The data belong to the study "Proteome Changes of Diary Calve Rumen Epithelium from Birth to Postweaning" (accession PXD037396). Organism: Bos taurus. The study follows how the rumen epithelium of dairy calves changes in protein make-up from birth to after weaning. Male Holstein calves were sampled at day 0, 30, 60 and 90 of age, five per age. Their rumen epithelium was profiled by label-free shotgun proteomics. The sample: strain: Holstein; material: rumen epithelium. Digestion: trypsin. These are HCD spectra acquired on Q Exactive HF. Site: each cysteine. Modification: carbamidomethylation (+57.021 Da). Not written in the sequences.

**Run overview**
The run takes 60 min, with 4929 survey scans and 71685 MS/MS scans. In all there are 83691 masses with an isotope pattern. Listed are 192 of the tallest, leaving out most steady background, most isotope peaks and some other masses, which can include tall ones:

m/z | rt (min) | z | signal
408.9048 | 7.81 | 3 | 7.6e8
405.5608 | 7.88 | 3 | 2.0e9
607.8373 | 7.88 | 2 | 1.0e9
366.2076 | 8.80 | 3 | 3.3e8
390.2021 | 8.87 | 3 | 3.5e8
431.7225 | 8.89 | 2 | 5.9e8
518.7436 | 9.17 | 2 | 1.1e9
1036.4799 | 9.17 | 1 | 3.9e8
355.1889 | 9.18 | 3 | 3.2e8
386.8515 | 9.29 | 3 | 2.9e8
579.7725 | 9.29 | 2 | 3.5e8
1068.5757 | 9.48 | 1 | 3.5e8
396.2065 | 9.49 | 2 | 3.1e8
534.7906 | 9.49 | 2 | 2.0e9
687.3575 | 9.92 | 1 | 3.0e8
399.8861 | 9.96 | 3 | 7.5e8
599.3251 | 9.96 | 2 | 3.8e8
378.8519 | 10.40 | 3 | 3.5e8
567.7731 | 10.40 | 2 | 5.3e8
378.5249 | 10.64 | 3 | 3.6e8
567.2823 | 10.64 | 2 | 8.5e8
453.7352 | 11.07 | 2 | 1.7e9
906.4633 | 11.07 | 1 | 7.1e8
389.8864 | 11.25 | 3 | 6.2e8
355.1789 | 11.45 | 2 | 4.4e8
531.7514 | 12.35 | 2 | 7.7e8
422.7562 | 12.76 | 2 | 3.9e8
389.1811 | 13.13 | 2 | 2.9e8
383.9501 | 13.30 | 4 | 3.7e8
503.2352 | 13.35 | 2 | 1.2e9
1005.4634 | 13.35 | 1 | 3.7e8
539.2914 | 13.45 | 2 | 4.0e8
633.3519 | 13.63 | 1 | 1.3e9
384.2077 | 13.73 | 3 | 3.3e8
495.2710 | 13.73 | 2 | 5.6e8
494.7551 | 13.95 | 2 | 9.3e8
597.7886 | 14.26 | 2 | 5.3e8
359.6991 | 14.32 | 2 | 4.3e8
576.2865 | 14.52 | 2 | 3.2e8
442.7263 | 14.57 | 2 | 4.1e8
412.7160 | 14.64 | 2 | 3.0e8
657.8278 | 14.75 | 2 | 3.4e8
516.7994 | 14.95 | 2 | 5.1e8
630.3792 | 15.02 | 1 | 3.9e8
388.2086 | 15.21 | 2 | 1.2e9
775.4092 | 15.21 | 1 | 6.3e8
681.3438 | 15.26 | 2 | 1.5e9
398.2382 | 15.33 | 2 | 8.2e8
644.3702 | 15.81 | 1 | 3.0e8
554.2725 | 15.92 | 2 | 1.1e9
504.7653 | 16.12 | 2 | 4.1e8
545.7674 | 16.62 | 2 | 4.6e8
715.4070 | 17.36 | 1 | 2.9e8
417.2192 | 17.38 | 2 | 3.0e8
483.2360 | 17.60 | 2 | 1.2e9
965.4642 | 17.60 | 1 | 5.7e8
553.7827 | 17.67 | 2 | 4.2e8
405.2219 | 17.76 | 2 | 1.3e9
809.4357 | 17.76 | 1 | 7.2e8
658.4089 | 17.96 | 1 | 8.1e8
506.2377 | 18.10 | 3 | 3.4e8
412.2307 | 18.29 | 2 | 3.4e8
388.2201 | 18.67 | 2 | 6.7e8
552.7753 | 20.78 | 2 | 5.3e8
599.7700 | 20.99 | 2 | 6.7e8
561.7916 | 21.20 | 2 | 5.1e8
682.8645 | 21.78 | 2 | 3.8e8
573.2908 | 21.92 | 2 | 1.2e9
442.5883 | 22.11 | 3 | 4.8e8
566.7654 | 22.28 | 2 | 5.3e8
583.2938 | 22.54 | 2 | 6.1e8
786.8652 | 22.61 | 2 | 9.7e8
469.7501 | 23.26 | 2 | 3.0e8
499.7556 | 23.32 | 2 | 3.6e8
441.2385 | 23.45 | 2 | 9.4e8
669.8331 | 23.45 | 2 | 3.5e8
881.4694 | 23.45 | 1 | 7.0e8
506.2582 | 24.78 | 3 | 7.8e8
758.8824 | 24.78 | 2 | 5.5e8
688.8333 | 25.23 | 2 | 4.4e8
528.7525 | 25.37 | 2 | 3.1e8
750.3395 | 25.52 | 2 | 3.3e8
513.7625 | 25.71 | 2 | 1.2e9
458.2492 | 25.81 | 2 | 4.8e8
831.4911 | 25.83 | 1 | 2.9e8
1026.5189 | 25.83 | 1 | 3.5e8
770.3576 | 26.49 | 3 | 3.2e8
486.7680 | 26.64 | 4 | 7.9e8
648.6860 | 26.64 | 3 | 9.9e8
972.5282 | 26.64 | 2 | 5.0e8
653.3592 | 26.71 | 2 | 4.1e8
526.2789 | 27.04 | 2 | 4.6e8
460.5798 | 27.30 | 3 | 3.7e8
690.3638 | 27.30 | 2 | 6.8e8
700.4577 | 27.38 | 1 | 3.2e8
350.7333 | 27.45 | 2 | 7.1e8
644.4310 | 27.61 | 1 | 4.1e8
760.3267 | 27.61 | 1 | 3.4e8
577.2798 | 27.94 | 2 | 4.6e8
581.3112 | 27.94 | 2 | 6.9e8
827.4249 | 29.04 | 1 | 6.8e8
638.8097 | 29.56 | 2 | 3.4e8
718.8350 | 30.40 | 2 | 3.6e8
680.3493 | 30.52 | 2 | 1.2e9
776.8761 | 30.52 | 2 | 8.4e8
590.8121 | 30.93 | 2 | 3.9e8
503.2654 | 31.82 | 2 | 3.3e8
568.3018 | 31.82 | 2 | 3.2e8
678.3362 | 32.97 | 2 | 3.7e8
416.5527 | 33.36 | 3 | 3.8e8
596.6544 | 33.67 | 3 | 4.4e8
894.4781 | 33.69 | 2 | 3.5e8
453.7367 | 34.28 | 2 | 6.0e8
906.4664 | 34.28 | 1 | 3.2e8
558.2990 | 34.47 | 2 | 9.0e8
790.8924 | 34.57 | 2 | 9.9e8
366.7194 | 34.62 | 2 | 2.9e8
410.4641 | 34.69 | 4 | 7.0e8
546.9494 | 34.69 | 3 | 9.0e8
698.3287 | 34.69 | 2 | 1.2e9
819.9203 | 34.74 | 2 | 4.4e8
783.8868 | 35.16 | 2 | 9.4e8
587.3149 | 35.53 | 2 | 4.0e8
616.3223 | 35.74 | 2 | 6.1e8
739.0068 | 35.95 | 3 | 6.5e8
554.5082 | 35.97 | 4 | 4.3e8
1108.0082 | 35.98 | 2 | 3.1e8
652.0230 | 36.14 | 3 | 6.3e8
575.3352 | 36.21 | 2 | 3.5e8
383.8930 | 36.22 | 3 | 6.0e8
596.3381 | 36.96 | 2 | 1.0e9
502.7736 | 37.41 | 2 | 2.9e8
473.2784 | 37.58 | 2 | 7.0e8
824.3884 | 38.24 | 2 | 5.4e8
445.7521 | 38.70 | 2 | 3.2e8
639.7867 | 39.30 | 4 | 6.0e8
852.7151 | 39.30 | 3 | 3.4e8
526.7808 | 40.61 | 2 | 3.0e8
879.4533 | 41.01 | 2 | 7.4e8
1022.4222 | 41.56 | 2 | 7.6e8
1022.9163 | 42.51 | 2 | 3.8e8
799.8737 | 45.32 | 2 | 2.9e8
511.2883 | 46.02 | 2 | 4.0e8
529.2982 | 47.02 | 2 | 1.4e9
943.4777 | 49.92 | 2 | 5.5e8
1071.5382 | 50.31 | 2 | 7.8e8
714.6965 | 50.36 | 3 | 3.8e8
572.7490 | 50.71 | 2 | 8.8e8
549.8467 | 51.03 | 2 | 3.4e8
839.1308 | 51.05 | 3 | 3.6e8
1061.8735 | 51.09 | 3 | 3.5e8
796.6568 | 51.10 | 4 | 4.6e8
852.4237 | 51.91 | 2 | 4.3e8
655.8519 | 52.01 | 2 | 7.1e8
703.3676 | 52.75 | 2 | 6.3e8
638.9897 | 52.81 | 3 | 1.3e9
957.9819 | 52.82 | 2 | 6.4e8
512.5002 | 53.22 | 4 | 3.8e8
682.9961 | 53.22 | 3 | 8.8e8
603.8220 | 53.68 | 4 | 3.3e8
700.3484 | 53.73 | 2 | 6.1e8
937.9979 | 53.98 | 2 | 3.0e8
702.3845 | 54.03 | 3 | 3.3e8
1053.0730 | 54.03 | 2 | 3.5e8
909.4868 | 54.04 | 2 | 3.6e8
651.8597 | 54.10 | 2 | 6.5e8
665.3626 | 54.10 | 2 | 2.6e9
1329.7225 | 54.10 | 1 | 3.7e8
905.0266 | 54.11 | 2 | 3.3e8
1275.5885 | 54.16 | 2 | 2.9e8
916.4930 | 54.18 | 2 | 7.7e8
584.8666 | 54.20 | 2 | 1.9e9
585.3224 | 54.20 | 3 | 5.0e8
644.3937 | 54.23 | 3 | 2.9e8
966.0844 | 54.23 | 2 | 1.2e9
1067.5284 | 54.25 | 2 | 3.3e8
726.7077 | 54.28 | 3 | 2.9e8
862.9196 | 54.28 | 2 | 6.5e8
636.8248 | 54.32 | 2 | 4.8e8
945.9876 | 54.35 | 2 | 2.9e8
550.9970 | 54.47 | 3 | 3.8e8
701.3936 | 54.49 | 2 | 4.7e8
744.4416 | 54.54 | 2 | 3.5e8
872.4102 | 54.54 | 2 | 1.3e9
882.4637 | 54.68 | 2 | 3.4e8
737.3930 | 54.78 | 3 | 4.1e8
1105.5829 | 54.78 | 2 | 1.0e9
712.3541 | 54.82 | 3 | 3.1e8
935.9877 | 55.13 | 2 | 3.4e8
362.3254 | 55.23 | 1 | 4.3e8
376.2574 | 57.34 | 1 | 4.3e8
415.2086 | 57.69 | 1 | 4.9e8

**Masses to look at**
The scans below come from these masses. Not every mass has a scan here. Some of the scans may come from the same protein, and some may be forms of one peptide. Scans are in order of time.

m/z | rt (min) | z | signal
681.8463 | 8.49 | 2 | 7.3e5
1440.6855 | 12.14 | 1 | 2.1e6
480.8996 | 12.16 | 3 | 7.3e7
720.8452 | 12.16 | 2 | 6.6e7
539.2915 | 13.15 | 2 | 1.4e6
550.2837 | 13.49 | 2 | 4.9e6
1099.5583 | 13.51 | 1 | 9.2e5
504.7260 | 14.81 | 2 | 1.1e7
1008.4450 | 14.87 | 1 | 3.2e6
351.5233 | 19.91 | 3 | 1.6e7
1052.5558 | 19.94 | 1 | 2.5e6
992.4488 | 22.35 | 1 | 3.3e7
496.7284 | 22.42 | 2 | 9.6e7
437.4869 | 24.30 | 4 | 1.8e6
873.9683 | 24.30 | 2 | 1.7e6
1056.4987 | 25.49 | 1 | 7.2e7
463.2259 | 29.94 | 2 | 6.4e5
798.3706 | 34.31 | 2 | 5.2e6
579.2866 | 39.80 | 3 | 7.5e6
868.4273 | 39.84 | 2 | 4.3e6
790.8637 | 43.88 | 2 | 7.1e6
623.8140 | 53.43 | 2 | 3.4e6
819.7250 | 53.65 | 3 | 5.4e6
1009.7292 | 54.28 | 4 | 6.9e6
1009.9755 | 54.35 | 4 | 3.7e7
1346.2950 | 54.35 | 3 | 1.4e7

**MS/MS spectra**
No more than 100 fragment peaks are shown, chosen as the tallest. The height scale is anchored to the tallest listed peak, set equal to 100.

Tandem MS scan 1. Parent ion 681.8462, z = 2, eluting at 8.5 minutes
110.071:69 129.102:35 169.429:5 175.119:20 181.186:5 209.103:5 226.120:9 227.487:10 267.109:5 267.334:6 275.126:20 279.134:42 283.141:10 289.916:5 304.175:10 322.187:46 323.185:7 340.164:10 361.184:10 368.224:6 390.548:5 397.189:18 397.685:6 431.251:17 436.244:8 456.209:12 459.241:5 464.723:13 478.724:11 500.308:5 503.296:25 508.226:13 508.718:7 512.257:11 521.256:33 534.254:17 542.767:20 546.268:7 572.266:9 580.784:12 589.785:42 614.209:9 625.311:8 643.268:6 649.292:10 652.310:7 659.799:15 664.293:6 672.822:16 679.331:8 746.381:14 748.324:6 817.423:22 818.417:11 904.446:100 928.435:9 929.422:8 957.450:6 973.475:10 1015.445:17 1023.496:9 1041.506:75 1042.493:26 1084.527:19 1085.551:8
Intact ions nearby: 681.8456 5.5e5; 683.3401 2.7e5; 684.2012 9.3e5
Putative IDs:
  LAHHSAQDLAGSR 99%
Matched peaks: H immonium (110.07), y1 (175.12), int. AH (209.10), int. HH (275.13), b3-H2O (304.18), b3 (322.19), a4 (431.25), b4 (459.24), b9-NH3^2 (478.72), y5 (503.30), y10-H2O^2 (512.26), y10^2 (521.26), b11-NH3^2 (542.77), b5 (546.27), y11-H2O^2 (580.78), y11^2 (589.79), y12^2 (625.31), y7 (746.38), y8 (817.42), y9 (904.45), b9 (973.48), y10-H2O (1023.50), y10 (1041.51), b11-NH3 (1084.53)

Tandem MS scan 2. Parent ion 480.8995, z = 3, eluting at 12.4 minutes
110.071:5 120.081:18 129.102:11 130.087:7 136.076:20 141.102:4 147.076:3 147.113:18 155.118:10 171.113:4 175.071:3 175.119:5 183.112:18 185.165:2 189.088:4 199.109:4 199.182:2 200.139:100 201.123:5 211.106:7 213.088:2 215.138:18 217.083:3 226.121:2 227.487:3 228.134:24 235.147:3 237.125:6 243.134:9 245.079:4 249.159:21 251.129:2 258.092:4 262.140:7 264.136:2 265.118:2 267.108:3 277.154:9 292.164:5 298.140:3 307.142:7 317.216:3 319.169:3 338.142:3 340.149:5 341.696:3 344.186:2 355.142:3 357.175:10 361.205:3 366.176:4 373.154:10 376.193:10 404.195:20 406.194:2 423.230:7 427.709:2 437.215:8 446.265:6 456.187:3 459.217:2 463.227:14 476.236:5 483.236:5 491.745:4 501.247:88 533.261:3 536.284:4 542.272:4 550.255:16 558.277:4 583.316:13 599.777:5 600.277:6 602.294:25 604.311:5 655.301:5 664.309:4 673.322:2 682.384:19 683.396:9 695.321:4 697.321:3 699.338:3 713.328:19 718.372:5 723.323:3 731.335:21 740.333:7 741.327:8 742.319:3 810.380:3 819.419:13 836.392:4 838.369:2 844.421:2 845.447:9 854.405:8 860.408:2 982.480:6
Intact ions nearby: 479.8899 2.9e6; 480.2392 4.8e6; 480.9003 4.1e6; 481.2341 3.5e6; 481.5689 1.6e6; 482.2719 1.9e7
Putative IDs:
  LEDTYTNKDVDK 99%
Matched peaks: y1-H2O (129.10), y1-NH3 (130.09), Y immonium (136.08), y1 (147.11), a2 (215.14), b2 (243.13), y2 (262.14), b3-H2O (340.15), y3-NH3 (344.19), y3 (361.21), b4 (459.22), y4 (476.24), b8^2 (483.24), y8^2 (491.75), y9-H2O^2 (533.26), y9^2 (542.27), y10^2 (599.78), y10^2 isotope (600.28), y11-H2O^2 (655.30), y11^2 (664.31), a6 (695.32), y6 (718.37), b6 (723.32), y7 (819.42), y8 (982.48)

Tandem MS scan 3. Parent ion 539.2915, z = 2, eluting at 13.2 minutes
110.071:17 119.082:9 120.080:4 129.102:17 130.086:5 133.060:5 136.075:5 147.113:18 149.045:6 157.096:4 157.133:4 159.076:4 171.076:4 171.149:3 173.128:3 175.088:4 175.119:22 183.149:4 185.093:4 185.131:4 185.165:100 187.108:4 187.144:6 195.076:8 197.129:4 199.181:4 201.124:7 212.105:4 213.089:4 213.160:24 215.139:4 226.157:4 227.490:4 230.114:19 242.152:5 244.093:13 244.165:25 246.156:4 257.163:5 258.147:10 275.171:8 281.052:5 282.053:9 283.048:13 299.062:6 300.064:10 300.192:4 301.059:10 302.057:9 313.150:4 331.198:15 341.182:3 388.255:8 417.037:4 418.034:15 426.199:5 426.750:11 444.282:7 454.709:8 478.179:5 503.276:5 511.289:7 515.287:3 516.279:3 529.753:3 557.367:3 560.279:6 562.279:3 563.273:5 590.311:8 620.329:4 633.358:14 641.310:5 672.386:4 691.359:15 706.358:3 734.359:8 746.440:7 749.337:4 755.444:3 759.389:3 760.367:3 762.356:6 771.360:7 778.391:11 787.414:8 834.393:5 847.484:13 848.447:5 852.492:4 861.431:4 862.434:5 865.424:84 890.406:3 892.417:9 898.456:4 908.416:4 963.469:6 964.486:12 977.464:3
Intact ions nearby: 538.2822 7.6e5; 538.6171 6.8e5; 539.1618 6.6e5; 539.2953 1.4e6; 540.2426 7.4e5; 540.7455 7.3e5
Putative IDs:
  LVSSTSDLQK 99%
Matched peaks: y1-H2O (129.10), y1-NH3 (130.09), y1 (147.11), a2 (185.17), b2 (213.16), y2-NH3 (258.15), y2 (275.17), b3 (300.19), y3 (388.26), y4 (503.28), y5 (590.31), y6 (691.36), y7 (778.39), y8 (865.42), y9 (964.49)

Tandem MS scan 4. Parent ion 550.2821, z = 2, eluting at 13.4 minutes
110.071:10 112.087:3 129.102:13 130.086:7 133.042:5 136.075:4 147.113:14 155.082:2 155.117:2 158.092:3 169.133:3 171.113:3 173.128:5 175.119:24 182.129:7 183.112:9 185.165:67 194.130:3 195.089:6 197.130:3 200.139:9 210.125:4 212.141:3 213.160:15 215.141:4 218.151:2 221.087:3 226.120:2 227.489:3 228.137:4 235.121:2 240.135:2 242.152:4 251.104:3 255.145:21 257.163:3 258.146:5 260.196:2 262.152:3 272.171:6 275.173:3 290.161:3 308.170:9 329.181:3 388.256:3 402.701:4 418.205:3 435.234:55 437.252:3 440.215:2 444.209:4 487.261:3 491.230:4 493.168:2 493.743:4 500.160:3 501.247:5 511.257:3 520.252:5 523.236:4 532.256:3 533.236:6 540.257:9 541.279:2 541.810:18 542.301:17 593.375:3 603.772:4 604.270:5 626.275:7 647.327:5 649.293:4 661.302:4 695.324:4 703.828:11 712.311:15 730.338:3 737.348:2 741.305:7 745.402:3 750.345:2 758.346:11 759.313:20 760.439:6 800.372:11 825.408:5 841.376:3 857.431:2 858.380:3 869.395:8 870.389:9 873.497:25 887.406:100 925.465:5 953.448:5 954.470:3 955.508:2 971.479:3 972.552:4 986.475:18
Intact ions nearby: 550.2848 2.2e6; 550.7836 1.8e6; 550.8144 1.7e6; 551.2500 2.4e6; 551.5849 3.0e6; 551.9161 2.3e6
Compared with scan 3, the neutral mass is about 21.98 Da heavier. Recurring here: scan 3's b2, y1, y2 and y3. Moved by the same mass: that scan's y7 to 800.37, y8 to 887.41, y9 to 986.48.
Putative IDs:
  LVSSTSDLQK, carrying a sodium ion in place of a proton (+21.982 Da) at an undetermined site 90%
Matched peaks: y1-H2O (129.10), y1-NH3 (130.09), y1 (147.11), a2 (185.17), b2 (213.16), y2-H2O (257.16), y2-NH3 (258.15), y2 (275.17), y3 (388.26), y8^2 (444.21), y9^2 (493.74), precursor-H2O^2 (541.28), b7 (712.31), y7 (800.37), y8-H2O (869.40), y8-NH3 (870.39), y8 (887.41), a9 (925.47), b9 (953.45), y9 (986.48)

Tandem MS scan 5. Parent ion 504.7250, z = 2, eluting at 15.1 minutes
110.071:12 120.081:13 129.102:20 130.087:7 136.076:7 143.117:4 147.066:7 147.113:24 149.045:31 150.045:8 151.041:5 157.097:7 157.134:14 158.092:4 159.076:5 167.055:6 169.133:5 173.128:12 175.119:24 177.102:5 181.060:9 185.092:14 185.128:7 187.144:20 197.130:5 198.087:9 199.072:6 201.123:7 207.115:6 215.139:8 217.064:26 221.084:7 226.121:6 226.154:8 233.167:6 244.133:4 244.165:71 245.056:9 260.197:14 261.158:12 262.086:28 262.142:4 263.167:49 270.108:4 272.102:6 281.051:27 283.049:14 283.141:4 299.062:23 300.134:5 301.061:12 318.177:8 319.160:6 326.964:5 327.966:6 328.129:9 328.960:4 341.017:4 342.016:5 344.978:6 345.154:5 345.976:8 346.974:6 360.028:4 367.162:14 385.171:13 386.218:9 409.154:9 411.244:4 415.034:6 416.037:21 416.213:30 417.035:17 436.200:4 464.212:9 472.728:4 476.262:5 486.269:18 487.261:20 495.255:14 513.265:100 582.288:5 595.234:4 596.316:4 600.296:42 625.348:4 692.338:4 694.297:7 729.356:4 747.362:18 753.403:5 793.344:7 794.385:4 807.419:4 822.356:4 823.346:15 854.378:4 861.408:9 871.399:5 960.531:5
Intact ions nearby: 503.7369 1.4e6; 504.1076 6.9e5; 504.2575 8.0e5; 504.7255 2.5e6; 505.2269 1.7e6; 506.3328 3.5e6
Putative IDs:
  M(ox)NFSPPGDK 99%
Matched peaks: F immonium (120.08), y1-H2O (129.10), y1-NH3 (130.09), y1 (147.11), b2-CH4SO (198.09), b2-NH3 (245.06), b2 (262.09), y2 (262.14), int. PGD (270.11), y3 (319.16), b3-CH4SO (345.15), int. PPGD (367.16), b3 (409.15), y4 (416.21), precursor-CH4SO^2 (472.73), y5-H2O (495.26), y5 (513.27), y6-H2O (582.29), y6 (600.30), y7-H2O (729.36), y7 (747.36), y8 (861.41)

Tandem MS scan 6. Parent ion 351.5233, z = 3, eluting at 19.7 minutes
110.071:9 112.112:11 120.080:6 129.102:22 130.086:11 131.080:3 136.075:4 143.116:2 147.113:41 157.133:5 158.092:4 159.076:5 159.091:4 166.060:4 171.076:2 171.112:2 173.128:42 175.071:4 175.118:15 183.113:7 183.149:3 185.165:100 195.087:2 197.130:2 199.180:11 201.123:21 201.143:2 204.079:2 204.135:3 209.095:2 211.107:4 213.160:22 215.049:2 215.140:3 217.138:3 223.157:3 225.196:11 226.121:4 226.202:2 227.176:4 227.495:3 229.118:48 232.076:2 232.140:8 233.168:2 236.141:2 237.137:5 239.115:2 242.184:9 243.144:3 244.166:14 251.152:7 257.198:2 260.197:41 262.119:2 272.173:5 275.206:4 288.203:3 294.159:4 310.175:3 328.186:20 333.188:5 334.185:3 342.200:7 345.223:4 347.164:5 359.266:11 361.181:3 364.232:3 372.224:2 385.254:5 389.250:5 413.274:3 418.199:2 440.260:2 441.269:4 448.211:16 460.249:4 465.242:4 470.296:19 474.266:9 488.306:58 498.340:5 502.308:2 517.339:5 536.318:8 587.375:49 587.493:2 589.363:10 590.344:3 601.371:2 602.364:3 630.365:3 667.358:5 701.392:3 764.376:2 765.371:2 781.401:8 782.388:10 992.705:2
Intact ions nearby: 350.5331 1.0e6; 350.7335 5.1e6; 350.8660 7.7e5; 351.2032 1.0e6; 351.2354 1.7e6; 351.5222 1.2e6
Putative IDs:
  ASLNMFNKK 90%
Matched peaks: F immonium (120.08), y1-H2O (129.10), y1-NH3 (130.09), a2 (131.08), y1 (147.11), b2 (159.08), a3 (244.17), y2-H2O (257.20), y2 (275.21), y5^2 (334.19), y3-NH3 (372.22), y3 (389.25), y4 (536.32), y5 (667.36), y6-NH3 (764.38), y6 (781.40)

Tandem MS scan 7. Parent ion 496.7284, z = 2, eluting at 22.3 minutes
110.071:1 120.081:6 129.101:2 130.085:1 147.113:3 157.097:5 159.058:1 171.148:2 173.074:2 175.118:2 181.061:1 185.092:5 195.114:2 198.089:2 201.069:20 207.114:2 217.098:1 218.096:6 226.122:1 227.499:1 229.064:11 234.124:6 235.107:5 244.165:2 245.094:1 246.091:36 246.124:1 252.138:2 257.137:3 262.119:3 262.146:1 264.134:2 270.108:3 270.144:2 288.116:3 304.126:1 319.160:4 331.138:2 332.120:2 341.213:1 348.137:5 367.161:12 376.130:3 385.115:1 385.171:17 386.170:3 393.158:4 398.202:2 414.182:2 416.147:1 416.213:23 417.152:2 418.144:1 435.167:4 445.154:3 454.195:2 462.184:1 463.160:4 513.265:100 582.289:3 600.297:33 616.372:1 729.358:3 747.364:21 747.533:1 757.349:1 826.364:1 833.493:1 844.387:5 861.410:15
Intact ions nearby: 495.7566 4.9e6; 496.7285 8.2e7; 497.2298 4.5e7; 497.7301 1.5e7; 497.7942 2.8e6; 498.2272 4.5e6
Against scan 5, the neutral mass is about 15.99 Da lighter. Recurring here: scan 5's y1, y3, y4, y5, y6, y7 and y8. Moved by the same mass: that scan's b2 to 246.09, b3 to 393.16.
Putative IDs:
  MNFSPPGDK 99%
Matched peaks: F immonium (120.08), y1-H2O (129.10), y1-NH3 (130.09), y1 (147.11), int. SP-CO (157.10), int. SP (185.09), int. PP (195.11), int. FS-CO (207.11), int. FS-H2O (217.10), a2 (218.10), b2-NH3 (229.06), int. NF-CO (234.12), int. FS (235.11), b2 (246.09), y5^2 (257.14), int. NF (262.12), int. PGD (270.11), y3 (319.16), int. PPGD (367.16), b3-NH3 (376.13), b3 (393.16), y4-H2O (398.20), y4 (416.21), b4-H2O (462.18), b4-NH3 (463.16), y5 (513.27), y6-H2O (582.29), y6 (600.30), y7-H2O (729.36), y7 (747.36), y8-NH3 (844.39), y8 (861.41)

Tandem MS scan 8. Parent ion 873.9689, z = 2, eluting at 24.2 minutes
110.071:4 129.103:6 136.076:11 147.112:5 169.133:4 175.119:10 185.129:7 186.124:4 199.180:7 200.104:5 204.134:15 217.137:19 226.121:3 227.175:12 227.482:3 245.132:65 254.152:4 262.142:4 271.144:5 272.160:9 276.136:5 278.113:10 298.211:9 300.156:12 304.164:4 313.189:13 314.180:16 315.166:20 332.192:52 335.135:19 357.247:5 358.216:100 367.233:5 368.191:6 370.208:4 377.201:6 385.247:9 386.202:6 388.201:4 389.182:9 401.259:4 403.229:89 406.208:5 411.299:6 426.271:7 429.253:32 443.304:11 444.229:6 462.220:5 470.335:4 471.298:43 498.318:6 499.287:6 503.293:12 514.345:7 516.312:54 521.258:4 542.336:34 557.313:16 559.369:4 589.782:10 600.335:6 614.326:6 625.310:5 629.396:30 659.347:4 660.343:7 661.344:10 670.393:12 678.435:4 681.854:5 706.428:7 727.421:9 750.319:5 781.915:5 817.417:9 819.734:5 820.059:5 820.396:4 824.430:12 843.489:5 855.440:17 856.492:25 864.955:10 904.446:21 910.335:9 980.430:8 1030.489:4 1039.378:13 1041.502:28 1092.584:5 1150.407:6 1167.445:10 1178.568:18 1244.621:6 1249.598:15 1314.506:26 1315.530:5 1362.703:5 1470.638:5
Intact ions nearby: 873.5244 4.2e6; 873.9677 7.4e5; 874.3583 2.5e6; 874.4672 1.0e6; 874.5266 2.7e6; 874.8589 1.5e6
Compared with scan 1, this peptide measures about 384.25 Da heavier. The peaks in common include scan 1's y1, y5, y8, y9, y10, y10^2, y11^2 and y12^2. Moved by the same mass: scan 1's b3 to 706.43 (b7 here), b4 to 843.49 (b8 here).
Putative IDs:
  LASLLAHHSAQDLAGSR 99%
Matched peaks: H immonium (110.07), y1 (175.12), b2 (185.13), b3-H2O (254.15), b3 (272.16), a4 (357.25), b4-H2O (367.23), b4 (385.25), y5 (503.29), y10^2 (521.26), y11^2 (589.78), y12^2 (625.31), a7 (678.44), y13^2 (681.85), b7 (706.43), y15^2 (781.92), y8 (817.42), b8 (843.49), precursor-H2O^2 (864.96), y9 (904.45), y10 (1041.50), y11 (1178.57), b12 (1244.62), y12 (1249.60), y13 (1362.70)

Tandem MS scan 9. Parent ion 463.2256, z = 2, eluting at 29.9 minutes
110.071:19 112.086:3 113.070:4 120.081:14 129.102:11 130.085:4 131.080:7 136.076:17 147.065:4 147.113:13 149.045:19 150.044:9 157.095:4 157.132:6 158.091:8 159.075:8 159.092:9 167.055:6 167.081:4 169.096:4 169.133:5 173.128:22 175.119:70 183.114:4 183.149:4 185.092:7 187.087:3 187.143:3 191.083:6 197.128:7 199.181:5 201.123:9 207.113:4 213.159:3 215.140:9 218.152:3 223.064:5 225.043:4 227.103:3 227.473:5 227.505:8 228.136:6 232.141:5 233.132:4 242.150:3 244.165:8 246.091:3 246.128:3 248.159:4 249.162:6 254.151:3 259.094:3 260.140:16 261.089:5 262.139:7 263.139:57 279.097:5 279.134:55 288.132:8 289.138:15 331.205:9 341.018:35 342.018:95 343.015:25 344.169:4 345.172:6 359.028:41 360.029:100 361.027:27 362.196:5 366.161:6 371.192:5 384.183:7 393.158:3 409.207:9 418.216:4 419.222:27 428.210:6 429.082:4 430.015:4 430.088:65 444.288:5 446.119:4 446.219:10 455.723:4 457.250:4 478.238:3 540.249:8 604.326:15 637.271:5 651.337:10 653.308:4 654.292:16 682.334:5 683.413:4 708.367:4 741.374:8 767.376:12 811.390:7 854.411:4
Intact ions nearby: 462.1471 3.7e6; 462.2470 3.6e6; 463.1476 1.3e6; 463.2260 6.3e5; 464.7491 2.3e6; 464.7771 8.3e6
Against scan 6, this peptide measures about 127.11 Da lighter. The peaks in common include that scan's b2 and y1. Moved by the same mass: scan 6's y3 to 262.14 (y2 here), y4 to 409.21 (y3 here), y5 to 540.25 (y4 here), y6 to 654.29 (y5 here).
Putative IDs:
  ASLNMFN(deam)K 90%
Matched peaks: F immonium (120.08), y1-H2O (129.10), y1-NH3 (130.09), a2 (131.08), y1 (147.11), b2 (159.08), a3 (244.17), b3-H2O (254.15), y2 (262.14), y3 (409.21), y4 (540.25), y5-NH3 (637.27), y5 (654.29), y6 (767.38), y7 (854.41)

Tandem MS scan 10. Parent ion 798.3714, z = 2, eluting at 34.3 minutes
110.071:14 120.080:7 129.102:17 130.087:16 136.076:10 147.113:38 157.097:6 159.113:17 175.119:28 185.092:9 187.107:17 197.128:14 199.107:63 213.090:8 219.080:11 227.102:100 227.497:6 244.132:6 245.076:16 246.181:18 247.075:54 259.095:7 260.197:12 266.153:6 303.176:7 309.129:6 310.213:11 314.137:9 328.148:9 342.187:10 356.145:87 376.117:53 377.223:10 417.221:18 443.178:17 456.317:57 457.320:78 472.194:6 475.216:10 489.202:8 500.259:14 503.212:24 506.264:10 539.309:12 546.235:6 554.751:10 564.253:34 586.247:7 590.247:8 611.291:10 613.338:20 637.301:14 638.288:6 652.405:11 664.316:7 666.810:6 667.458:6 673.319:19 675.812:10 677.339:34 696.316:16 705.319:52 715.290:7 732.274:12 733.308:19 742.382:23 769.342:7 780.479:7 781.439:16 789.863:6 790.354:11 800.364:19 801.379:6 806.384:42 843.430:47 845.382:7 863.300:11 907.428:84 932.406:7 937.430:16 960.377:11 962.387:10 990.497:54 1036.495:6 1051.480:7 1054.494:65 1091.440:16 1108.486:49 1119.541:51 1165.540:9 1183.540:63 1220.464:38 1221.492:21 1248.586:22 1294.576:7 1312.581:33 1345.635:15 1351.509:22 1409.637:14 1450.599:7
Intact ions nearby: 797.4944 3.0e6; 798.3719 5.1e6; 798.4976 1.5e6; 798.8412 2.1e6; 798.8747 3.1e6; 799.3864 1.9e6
Putative IDs:
  VSPEEFTEIM(ox)NQR 99%
Matched peaks: F immonium (120.08), a2 (159.11), y1 (175.12), b2 (187.11), b3-H2O (266.15), y2 (303.18), int. PEE (356.15), y3 (417.22), int. SPEE (443.18), y4-CH4SO (500.26), int. PEEF (503.21), y4 (564.25), y5-CH4SO (613.34), y11-CH4SO^2 (673.32), y5 (677.34), y11-H2O^2 (696.32), y11^2 (705.32), y6-CH4SO (742.38), precursor-NH3^2 (789.86), b7 (790.35), y6 (806.38), y7-CH4SO (843.43), y7 (907.43), y8-CH4SO (990.50), y8-H2O (1036.50), y8 (1054.49), y9-CH4SO (1119.54), y9-H2O (1165.54), y9 (1183.54), y10-CH4SO (1248.59), y10-H2O (1294.58), y10 (1312.58), y11-CH4SO (1345.64), y11 (1409.64)

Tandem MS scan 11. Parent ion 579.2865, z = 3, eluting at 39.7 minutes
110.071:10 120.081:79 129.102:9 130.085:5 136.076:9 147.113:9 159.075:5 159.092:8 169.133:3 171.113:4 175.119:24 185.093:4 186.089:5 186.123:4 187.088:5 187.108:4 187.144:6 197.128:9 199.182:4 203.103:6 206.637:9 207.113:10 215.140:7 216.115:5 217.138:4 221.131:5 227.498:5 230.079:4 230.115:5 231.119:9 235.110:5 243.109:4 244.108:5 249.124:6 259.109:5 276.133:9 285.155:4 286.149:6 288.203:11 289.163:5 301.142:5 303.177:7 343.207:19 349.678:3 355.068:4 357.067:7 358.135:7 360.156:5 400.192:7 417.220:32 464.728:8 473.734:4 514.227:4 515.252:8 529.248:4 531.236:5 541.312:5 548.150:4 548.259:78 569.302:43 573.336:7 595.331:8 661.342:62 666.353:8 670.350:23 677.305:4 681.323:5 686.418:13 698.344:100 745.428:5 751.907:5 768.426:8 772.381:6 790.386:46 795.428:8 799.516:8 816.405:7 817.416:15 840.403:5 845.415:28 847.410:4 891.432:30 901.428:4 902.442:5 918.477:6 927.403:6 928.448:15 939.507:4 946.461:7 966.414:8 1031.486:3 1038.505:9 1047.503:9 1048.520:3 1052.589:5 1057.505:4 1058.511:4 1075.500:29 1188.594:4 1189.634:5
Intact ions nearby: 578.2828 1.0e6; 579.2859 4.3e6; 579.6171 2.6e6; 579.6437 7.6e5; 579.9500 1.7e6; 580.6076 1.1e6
Against scan 10, this peptide measures about 140.11 Da heavier. Recurring here: that scan's y1, y2 and y3.
Putative IDs:
  RVSPEEFTEIMNQR 99%
Matched peaks: b2-NH3^2 (120.08), y1 (175.12), int. SP (185.09), int. VS (187.11), int. NQ (243.11), int. FT (249.12), b5^2 (285.16), y2-NH3 (286.15), y2 (303.18), b3 (343.21), b6^2 (349.68), y3-NH3 (400.19), y3 (417.22), b8-H2O^2 (464.73), b8^2 (473.73), b9-H2O^2 (529.25), y4-NH3 (531.24), a5 (541.31), y4 (548.26), b5 (569.30), y5 (661.34), a6 (670.35), b6-NH3 (681.32), b6 (698.34), y6-H2O (772.38), y6 (790.39), a7 (817.42), b7 (845.42), y7 (891.43), b8-H2O (928.45), b8 (946.46), y8 (1038.51), a9 (1047.50), b9 (1075.50), b10 (1188.59)

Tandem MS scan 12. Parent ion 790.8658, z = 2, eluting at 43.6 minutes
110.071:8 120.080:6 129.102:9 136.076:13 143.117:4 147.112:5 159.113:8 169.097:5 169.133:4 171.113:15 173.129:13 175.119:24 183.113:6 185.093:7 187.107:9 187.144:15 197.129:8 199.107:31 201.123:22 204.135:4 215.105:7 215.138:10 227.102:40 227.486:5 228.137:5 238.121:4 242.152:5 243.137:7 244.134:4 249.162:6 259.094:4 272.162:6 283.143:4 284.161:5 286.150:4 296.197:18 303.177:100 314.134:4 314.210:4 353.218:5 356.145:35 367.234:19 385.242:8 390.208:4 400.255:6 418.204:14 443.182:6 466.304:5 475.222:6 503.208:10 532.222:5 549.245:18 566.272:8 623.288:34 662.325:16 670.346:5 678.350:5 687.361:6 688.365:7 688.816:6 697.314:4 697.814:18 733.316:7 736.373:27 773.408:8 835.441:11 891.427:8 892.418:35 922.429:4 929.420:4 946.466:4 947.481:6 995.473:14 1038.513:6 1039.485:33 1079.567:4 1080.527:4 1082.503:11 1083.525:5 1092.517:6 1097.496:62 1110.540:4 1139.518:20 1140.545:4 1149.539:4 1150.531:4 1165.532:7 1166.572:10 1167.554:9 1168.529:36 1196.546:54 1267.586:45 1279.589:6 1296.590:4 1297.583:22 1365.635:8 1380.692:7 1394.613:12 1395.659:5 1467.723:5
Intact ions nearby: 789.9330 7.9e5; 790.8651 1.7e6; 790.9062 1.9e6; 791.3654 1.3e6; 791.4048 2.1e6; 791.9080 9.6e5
Compared with scan 10, this peptide measures about 15.01 Da lighter. Shared peaks include that scan's b2, y1 and y2. Shifted by that mass: scan 10's y4 to 549.25, y5 to 662.33, y7 to 892.42, y8 to 1039.49, y9 to 1168.53.
Putative IDs:
  VSPEEFTEIMN(deam)QR 99%
Matched peaks: F immonium (120.08), a2 (159.11), b2-H2O (169.10), y1 (175.12), b2 (187.11), b3 (284.16), y2-NH3 (286.15), y2 (303.18), int. SPE (314.13), int. PEE (356.15), y3 (418.20), int. TEIM (475.22), y4-NH3 (532.22), y4 (549.25), y5 (662.33), y11-H2O^2 (688.82), y11^2 (697.81), y7 (892.42), y8 (1039.49), y9 (1168.53), y11 (1394.61)

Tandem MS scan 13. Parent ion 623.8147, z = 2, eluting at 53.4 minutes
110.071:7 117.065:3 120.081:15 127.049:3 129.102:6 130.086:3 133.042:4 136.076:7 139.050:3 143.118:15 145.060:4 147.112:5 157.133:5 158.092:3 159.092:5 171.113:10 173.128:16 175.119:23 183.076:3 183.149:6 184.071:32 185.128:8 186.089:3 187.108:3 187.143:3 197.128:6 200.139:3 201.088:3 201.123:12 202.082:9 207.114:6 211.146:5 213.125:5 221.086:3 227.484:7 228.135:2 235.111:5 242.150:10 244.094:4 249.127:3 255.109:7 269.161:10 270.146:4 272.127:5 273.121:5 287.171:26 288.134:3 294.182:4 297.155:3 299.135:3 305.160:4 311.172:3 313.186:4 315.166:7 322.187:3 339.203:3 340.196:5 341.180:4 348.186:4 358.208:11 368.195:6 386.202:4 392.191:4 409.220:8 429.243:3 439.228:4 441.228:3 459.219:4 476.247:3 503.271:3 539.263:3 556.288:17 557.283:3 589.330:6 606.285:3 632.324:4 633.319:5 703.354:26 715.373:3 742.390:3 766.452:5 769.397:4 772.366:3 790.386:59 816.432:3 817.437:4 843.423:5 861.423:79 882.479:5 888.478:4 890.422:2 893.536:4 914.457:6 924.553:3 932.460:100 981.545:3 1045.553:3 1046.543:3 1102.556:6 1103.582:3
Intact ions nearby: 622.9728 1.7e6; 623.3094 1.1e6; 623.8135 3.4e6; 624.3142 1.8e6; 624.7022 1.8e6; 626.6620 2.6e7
Putative IDs:
  GSGLAASFFSFR 99%
Matched peaks: a2 (117.07), F immonium (120.08), b2-H2O (127.05), int. GL-CO (143.12), b2 (145.06), int. LA-CO (157.13), y1-NH3 (158.09), int. GL (171.11), y1 (175.12), b3-H2O (184.07), int. LA (185.13), b3 (202.08), int. GLA (242.15), a4 (287.17), b4-H2O (297.16), y2-NH3 (305.16), int. GLAA (313.19), b4 (315.17), y2 (322.19), a5 (358.21), b5-H2O (368.20), b5 (386.20), y3-NH3 (392.19), y3 (409.22), b6-H2O (439.23), y4-NH3 (539.26), y4 (556.29), y5 (703.35), y6 (790.39), y7 (861.42), y8-H2O (914.46), y8 (932.46), y9 (1045.55), y10 (1102.56)

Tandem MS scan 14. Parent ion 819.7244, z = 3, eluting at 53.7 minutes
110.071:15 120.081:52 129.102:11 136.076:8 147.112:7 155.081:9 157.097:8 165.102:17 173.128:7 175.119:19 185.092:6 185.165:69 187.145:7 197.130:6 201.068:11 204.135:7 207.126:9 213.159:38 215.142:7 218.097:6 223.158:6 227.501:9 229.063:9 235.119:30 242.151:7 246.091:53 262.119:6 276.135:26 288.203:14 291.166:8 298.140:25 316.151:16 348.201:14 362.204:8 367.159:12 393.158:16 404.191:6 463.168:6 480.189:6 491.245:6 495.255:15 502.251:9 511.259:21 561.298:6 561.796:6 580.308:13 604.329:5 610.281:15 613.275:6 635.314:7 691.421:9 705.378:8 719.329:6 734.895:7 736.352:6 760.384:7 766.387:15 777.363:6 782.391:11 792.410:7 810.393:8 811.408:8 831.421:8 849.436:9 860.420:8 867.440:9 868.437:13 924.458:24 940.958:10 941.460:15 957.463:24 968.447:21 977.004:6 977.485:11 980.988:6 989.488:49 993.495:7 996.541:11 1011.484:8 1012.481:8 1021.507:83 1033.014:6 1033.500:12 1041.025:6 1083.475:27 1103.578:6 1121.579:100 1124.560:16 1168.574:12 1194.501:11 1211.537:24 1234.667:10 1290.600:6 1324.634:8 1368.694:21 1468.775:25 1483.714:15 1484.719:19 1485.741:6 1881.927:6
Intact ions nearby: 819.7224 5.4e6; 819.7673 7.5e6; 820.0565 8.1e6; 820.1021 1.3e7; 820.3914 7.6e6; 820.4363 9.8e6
Compared with scan 7, this peptide measures about 1464.71 Da heavier. Recurring here: scan 7's b2 and b3. Shifted by that mass, divided by the ion's charge: scan 7's y5^2 to 989.49 (y17^2 here).
Putative IDs:
  MNFSPPGDKN(deam)SLFPGTWYLER 98%
Matched peaks: F immonium (120.08), Y immonium (136.08), y1 (175.12), a2 (218.10), b2-NH3 (229.06), b2 (246.09), int. N(deam)SL-H2O (298.14), int. N(deam)SL (316.15), int. PPGD (367.16), b3 (393.16), b4-NH3 (463.17), b4 (480.19), int. PPGDK (495.26), y8-H2O^2 (502.25), y8^2 (511.26), y4 (580.31), int. PPGDKN(deam) (610.28), y5 (766.39), y6 (867.44), y7 (924.46), y16^2 (940.96), y16^2 isotope (941.46), y17^2 (989.49), y8 (1021.51), y18^2 (1033.01), y9 (1168.57), y11 (1368.69), y12 (1483.71), y12 isotope (1484.72)

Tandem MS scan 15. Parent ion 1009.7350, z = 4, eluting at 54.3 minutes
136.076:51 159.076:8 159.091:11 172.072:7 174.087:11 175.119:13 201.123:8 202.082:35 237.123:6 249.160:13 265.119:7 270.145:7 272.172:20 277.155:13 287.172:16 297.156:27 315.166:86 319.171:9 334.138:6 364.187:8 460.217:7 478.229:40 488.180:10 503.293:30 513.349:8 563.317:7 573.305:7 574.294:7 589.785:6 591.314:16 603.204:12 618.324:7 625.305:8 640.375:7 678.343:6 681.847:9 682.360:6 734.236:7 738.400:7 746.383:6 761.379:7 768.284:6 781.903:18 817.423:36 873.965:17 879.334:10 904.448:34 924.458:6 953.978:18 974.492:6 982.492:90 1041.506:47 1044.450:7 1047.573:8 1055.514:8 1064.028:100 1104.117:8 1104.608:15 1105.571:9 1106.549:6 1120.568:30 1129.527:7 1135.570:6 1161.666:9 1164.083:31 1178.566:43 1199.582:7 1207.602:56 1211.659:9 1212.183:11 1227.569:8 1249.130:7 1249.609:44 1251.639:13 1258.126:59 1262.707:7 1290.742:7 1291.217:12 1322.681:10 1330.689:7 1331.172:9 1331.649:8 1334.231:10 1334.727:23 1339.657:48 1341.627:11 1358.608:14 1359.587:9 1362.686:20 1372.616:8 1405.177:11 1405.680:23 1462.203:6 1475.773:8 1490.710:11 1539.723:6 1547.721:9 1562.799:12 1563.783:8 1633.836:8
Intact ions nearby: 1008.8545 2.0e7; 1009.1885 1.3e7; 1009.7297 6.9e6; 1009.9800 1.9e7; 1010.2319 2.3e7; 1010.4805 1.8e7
Relative to scan 8, the neutral mass is about 2288.99 Da heavier. The peaks in common include that scan's y10, y11, y11^2, y12, y12^2, y13, y13^2 and y15^2.
Putative IDs:
  NSLYLSTYNGNMYTSSLYGCLASLLAHHSAQDLAGSR 99%
Matched peaks: Y immonium (136.08), int. AS (159.08), int. NG (172.07), a2 (174.09), y1 (175.12), int. SL (201.12), b2 (202.08), int. TY-CO (237.12), int. LY-CO (249.16), int. TY (265.12), int. LY (277.16), a3 (287.17), b3-H2O (297.16), b3 (315.17), y3 (319.17), int. SLY (364.19), b4-H2O (460.22), b4 (478.23), y5 (503.29), a5 (563.32), b5-H2O (573.31), b5-NH3 (574.29), y11^2 (589.79), b5 (591.31), y6 (618.32), y12^2 (625.31), b6 (678.34), y13^2 (681.85), y14^2 (738.40), y7 (746.38), b7-H2O (761.38), y15^2 (781.90), y8 (817.42), y17^2 (873.97), y9 (904.45), b8-H2O (924.46), y18^2 (953.98), y19^2 (982.49), y10 (1041.51), y20-NH3^2 (1055.51), y20^2 (1064.03), y21^2 (1120.57), y22^2 (1164.08), y11 (1178.57), y23^2 (1207.60), b11 (1227.57), y24-H2O^2 (1249.13), y12 (1249.61), y24^2 (1258.13), y25^2 (1339.66), b12 (1358.61), y13 (1362.69), y26^2 (1405.18), y26^2 isotope (1405.68), y27^2 (1462.20), y14 (1475.77), y28^2 (1490.71), y29^2 (1547.72), y15 (1562.80), y16 (1633.84)

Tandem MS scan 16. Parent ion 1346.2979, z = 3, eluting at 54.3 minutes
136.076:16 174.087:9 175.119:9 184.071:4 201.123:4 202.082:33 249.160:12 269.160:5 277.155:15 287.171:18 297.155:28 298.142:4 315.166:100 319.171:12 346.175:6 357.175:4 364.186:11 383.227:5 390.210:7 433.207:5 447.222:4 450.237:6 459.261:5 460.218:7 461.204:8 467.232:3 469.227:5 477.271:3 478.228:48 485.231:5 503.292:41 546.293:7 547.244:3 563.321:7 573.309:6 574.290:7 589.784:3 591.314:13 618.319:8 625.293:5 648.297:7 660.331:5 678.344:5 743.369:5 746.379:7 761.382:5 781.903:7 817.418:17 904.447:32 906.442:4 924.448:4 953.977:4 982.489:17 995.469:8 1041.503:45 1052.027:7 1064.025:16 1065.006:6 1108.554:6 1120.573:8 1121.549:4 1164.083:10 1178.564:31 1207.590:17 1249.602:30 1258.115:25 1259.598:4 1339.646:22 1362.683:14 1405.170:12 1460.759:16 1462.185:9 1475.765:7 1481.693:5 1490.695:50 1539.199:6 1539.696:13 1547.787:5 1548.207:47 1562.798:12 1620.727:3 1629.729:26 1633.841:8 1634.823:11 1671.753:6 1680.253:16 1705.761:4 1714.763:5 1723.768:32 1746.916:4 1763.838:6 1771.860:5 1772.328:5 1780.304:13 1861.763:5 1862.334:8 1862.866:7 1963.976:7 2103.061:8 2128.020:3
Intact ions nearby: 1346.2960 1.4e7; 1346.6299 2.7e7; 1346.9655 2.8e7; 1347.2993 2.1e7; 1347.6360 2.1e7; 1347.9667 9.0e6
Against scan 15, the neutral mass is about 0.96 Da heavier. Recurring here: that scan's y21^2, y22^2, y23^2, y24^2, y25^2, y26^2, y27^2 and y28^2. Moved by the same mass, divided by the ion's charge: that scan's y29^2 to 1548.21.
Putative IDs:
  NSLYLSTYN(deam)GNMYTSSLYGCLASLLAHHSAQDLAGSR 90%
Matched peaks: Y immonium (136.08), a2 (174.09), y1 (175.12), b2-H2O (184.07), int. SL (201.12), b2 (202.08), int. LY-CO (249.16), int. LY (277.16), a3 (287.17), b3-H2O (297.16), b3-NH3 (298.14), b3 (315.17), y3 (319.17), int. SLY-H2O (346.18), int. QDL (357.18), int. SLY (364.19), y4 (390.21), a4 (450.24), b4-H2O (460.22), b4-NH3 (461.20), int. SLYL (477.27), b4 (478.23), y5 (503.29), a5 (563.32), b5-H2O (573.31), b5-NH3 (574.29), y11^2 (589.78), b5 (591.31), y6 (618.32), b6-H2O (660.33), b6 (678.34), y7 (746.38), b7-H2O (761.38), y15^2 (781.90), y8 (817.42), y9 (904.45), b8-H2O (924.45), y18^2 (953.98), y19^2 (982.49), y10 (1041.50), y20^2 (1064.03), y21^2 (1120.57), y22^2 (1164.08), y11 (1178.56), y23^2 (1207.59), y12 (1249.60), y24^2 (1258.12), y25^2 (1339.65), y13 (1362.68), y26^2 (1405.17), y27^2 (1462.19), y14 (1475.77), y28-H2O^2 (1481.69), y28^2 (1490.70), y29-H2O^2 (1539.20), y29-NH3^2 (1539.70), y29^2 (1548.21), y15 (1562.80), y30-H2O^2 (1620.73), y30^2 (1629.73), y16 (1633.84), y31-NH3^2 (1671.75), y31^2 (1680.25), y32-H2O^2 (1714.76), y32^2 (1723.77), y17 (1746.92), y19 (1963.98)

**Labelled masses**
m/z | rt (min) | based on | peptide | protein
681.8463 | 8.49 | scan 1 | LAHHSAQDLAGSR | HMGCS2
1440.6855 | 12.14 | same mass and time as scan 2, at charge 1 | LEDTYTNKDVDK | HMGCS2
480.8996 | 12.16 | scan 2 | LEDTYTNKDVDK | HMGCS2
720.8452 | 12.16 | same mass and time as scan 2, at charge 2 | LEDTYTNKDVDK | HMGCS2
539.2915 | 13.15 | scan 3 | LVSSTSDLQK | HMGCS2
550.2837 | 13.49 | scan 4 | LVSSTSDLQK plus a sodium ion in place of a proton (+21.982 Da), site not determined | HMGCS2
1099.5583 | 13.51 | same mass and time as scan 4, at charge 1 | LVSSTSDLQK and a sodium ion in place of a proton (+21.982 Da), position not fixed by the fragments | HMGCS2
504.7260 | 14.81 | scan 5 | M(ox)NFSPPGDK | HMGCS2
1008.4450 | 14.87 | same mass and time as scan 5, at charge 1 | M(ox)NFSPPGDK | HMGCS2
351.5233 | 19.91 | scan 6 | ASLNMFNKK | HMGCS2
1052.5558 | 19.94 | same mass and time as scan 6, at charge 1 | ASLNMFNKK | HMGCS2
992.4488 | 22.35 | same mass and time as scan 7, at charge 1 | MNFSPPGDK | HMGCS2
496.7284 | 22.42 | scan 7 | MNFSPPGDK | HMGCS2
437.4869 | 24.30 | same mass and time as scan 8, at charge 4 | LASLLAHHSAQDLAGSR | HMGCS2
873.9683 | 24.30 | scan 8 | LASLLAHHSAQDLAGSR | HMGCS2
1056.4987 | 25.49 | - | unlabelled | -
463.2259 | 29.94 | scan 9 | ASLNMFN(deam)K | HMGCS2
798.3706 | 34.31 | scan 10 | VSPEEFTEIM(ox)NQR | HMGCS2
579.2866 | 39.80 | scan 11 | RVSPEEFTEIMNQR | HMGCS2
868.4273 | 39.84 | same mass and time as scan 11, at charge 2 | RVSPEEFTEIMNQR | HMGCS2
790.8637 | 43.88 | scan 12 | VSPEEFTEIMN(deam)QR | HMGCS2
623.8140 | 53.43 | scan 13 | GSGLAASFFSFR | HMGCS2
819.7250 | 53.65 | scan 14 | MNFSPPGDKN(deam)SLFPGTWYLER | HMGCS2
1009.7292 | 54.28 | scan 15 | NSLYLSTYNGNMYTSSLYGCLASLLAHHSAQDLAGSR | HMGCS2
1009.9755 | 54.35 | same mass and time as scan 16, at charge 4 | NSLYLSTYN(deam)GNMYTSSLYGCLASLLAHHSAQDLAGSR | HMGCS2
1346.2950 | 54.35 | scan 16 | NSLYLSTYN(deam)GNMYTSSLYGCLASLLAHHSAQDLAGSR | HMGCS2

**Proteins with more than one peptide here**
- Scans 1, 2, 3, 4, 5, 6, 7, 8, 9, 10, 11, 12, 13, 14, 15 and 16: 12 peptides of Hydroxymethylglutaryl-CoA synthase, mitochondrial (HMGCS2, Q2KIE6). These scans cover residues 343-354, 359-367, 370-406, 413-424, 438-447, 454-467 and 474-494 of its 508 residues.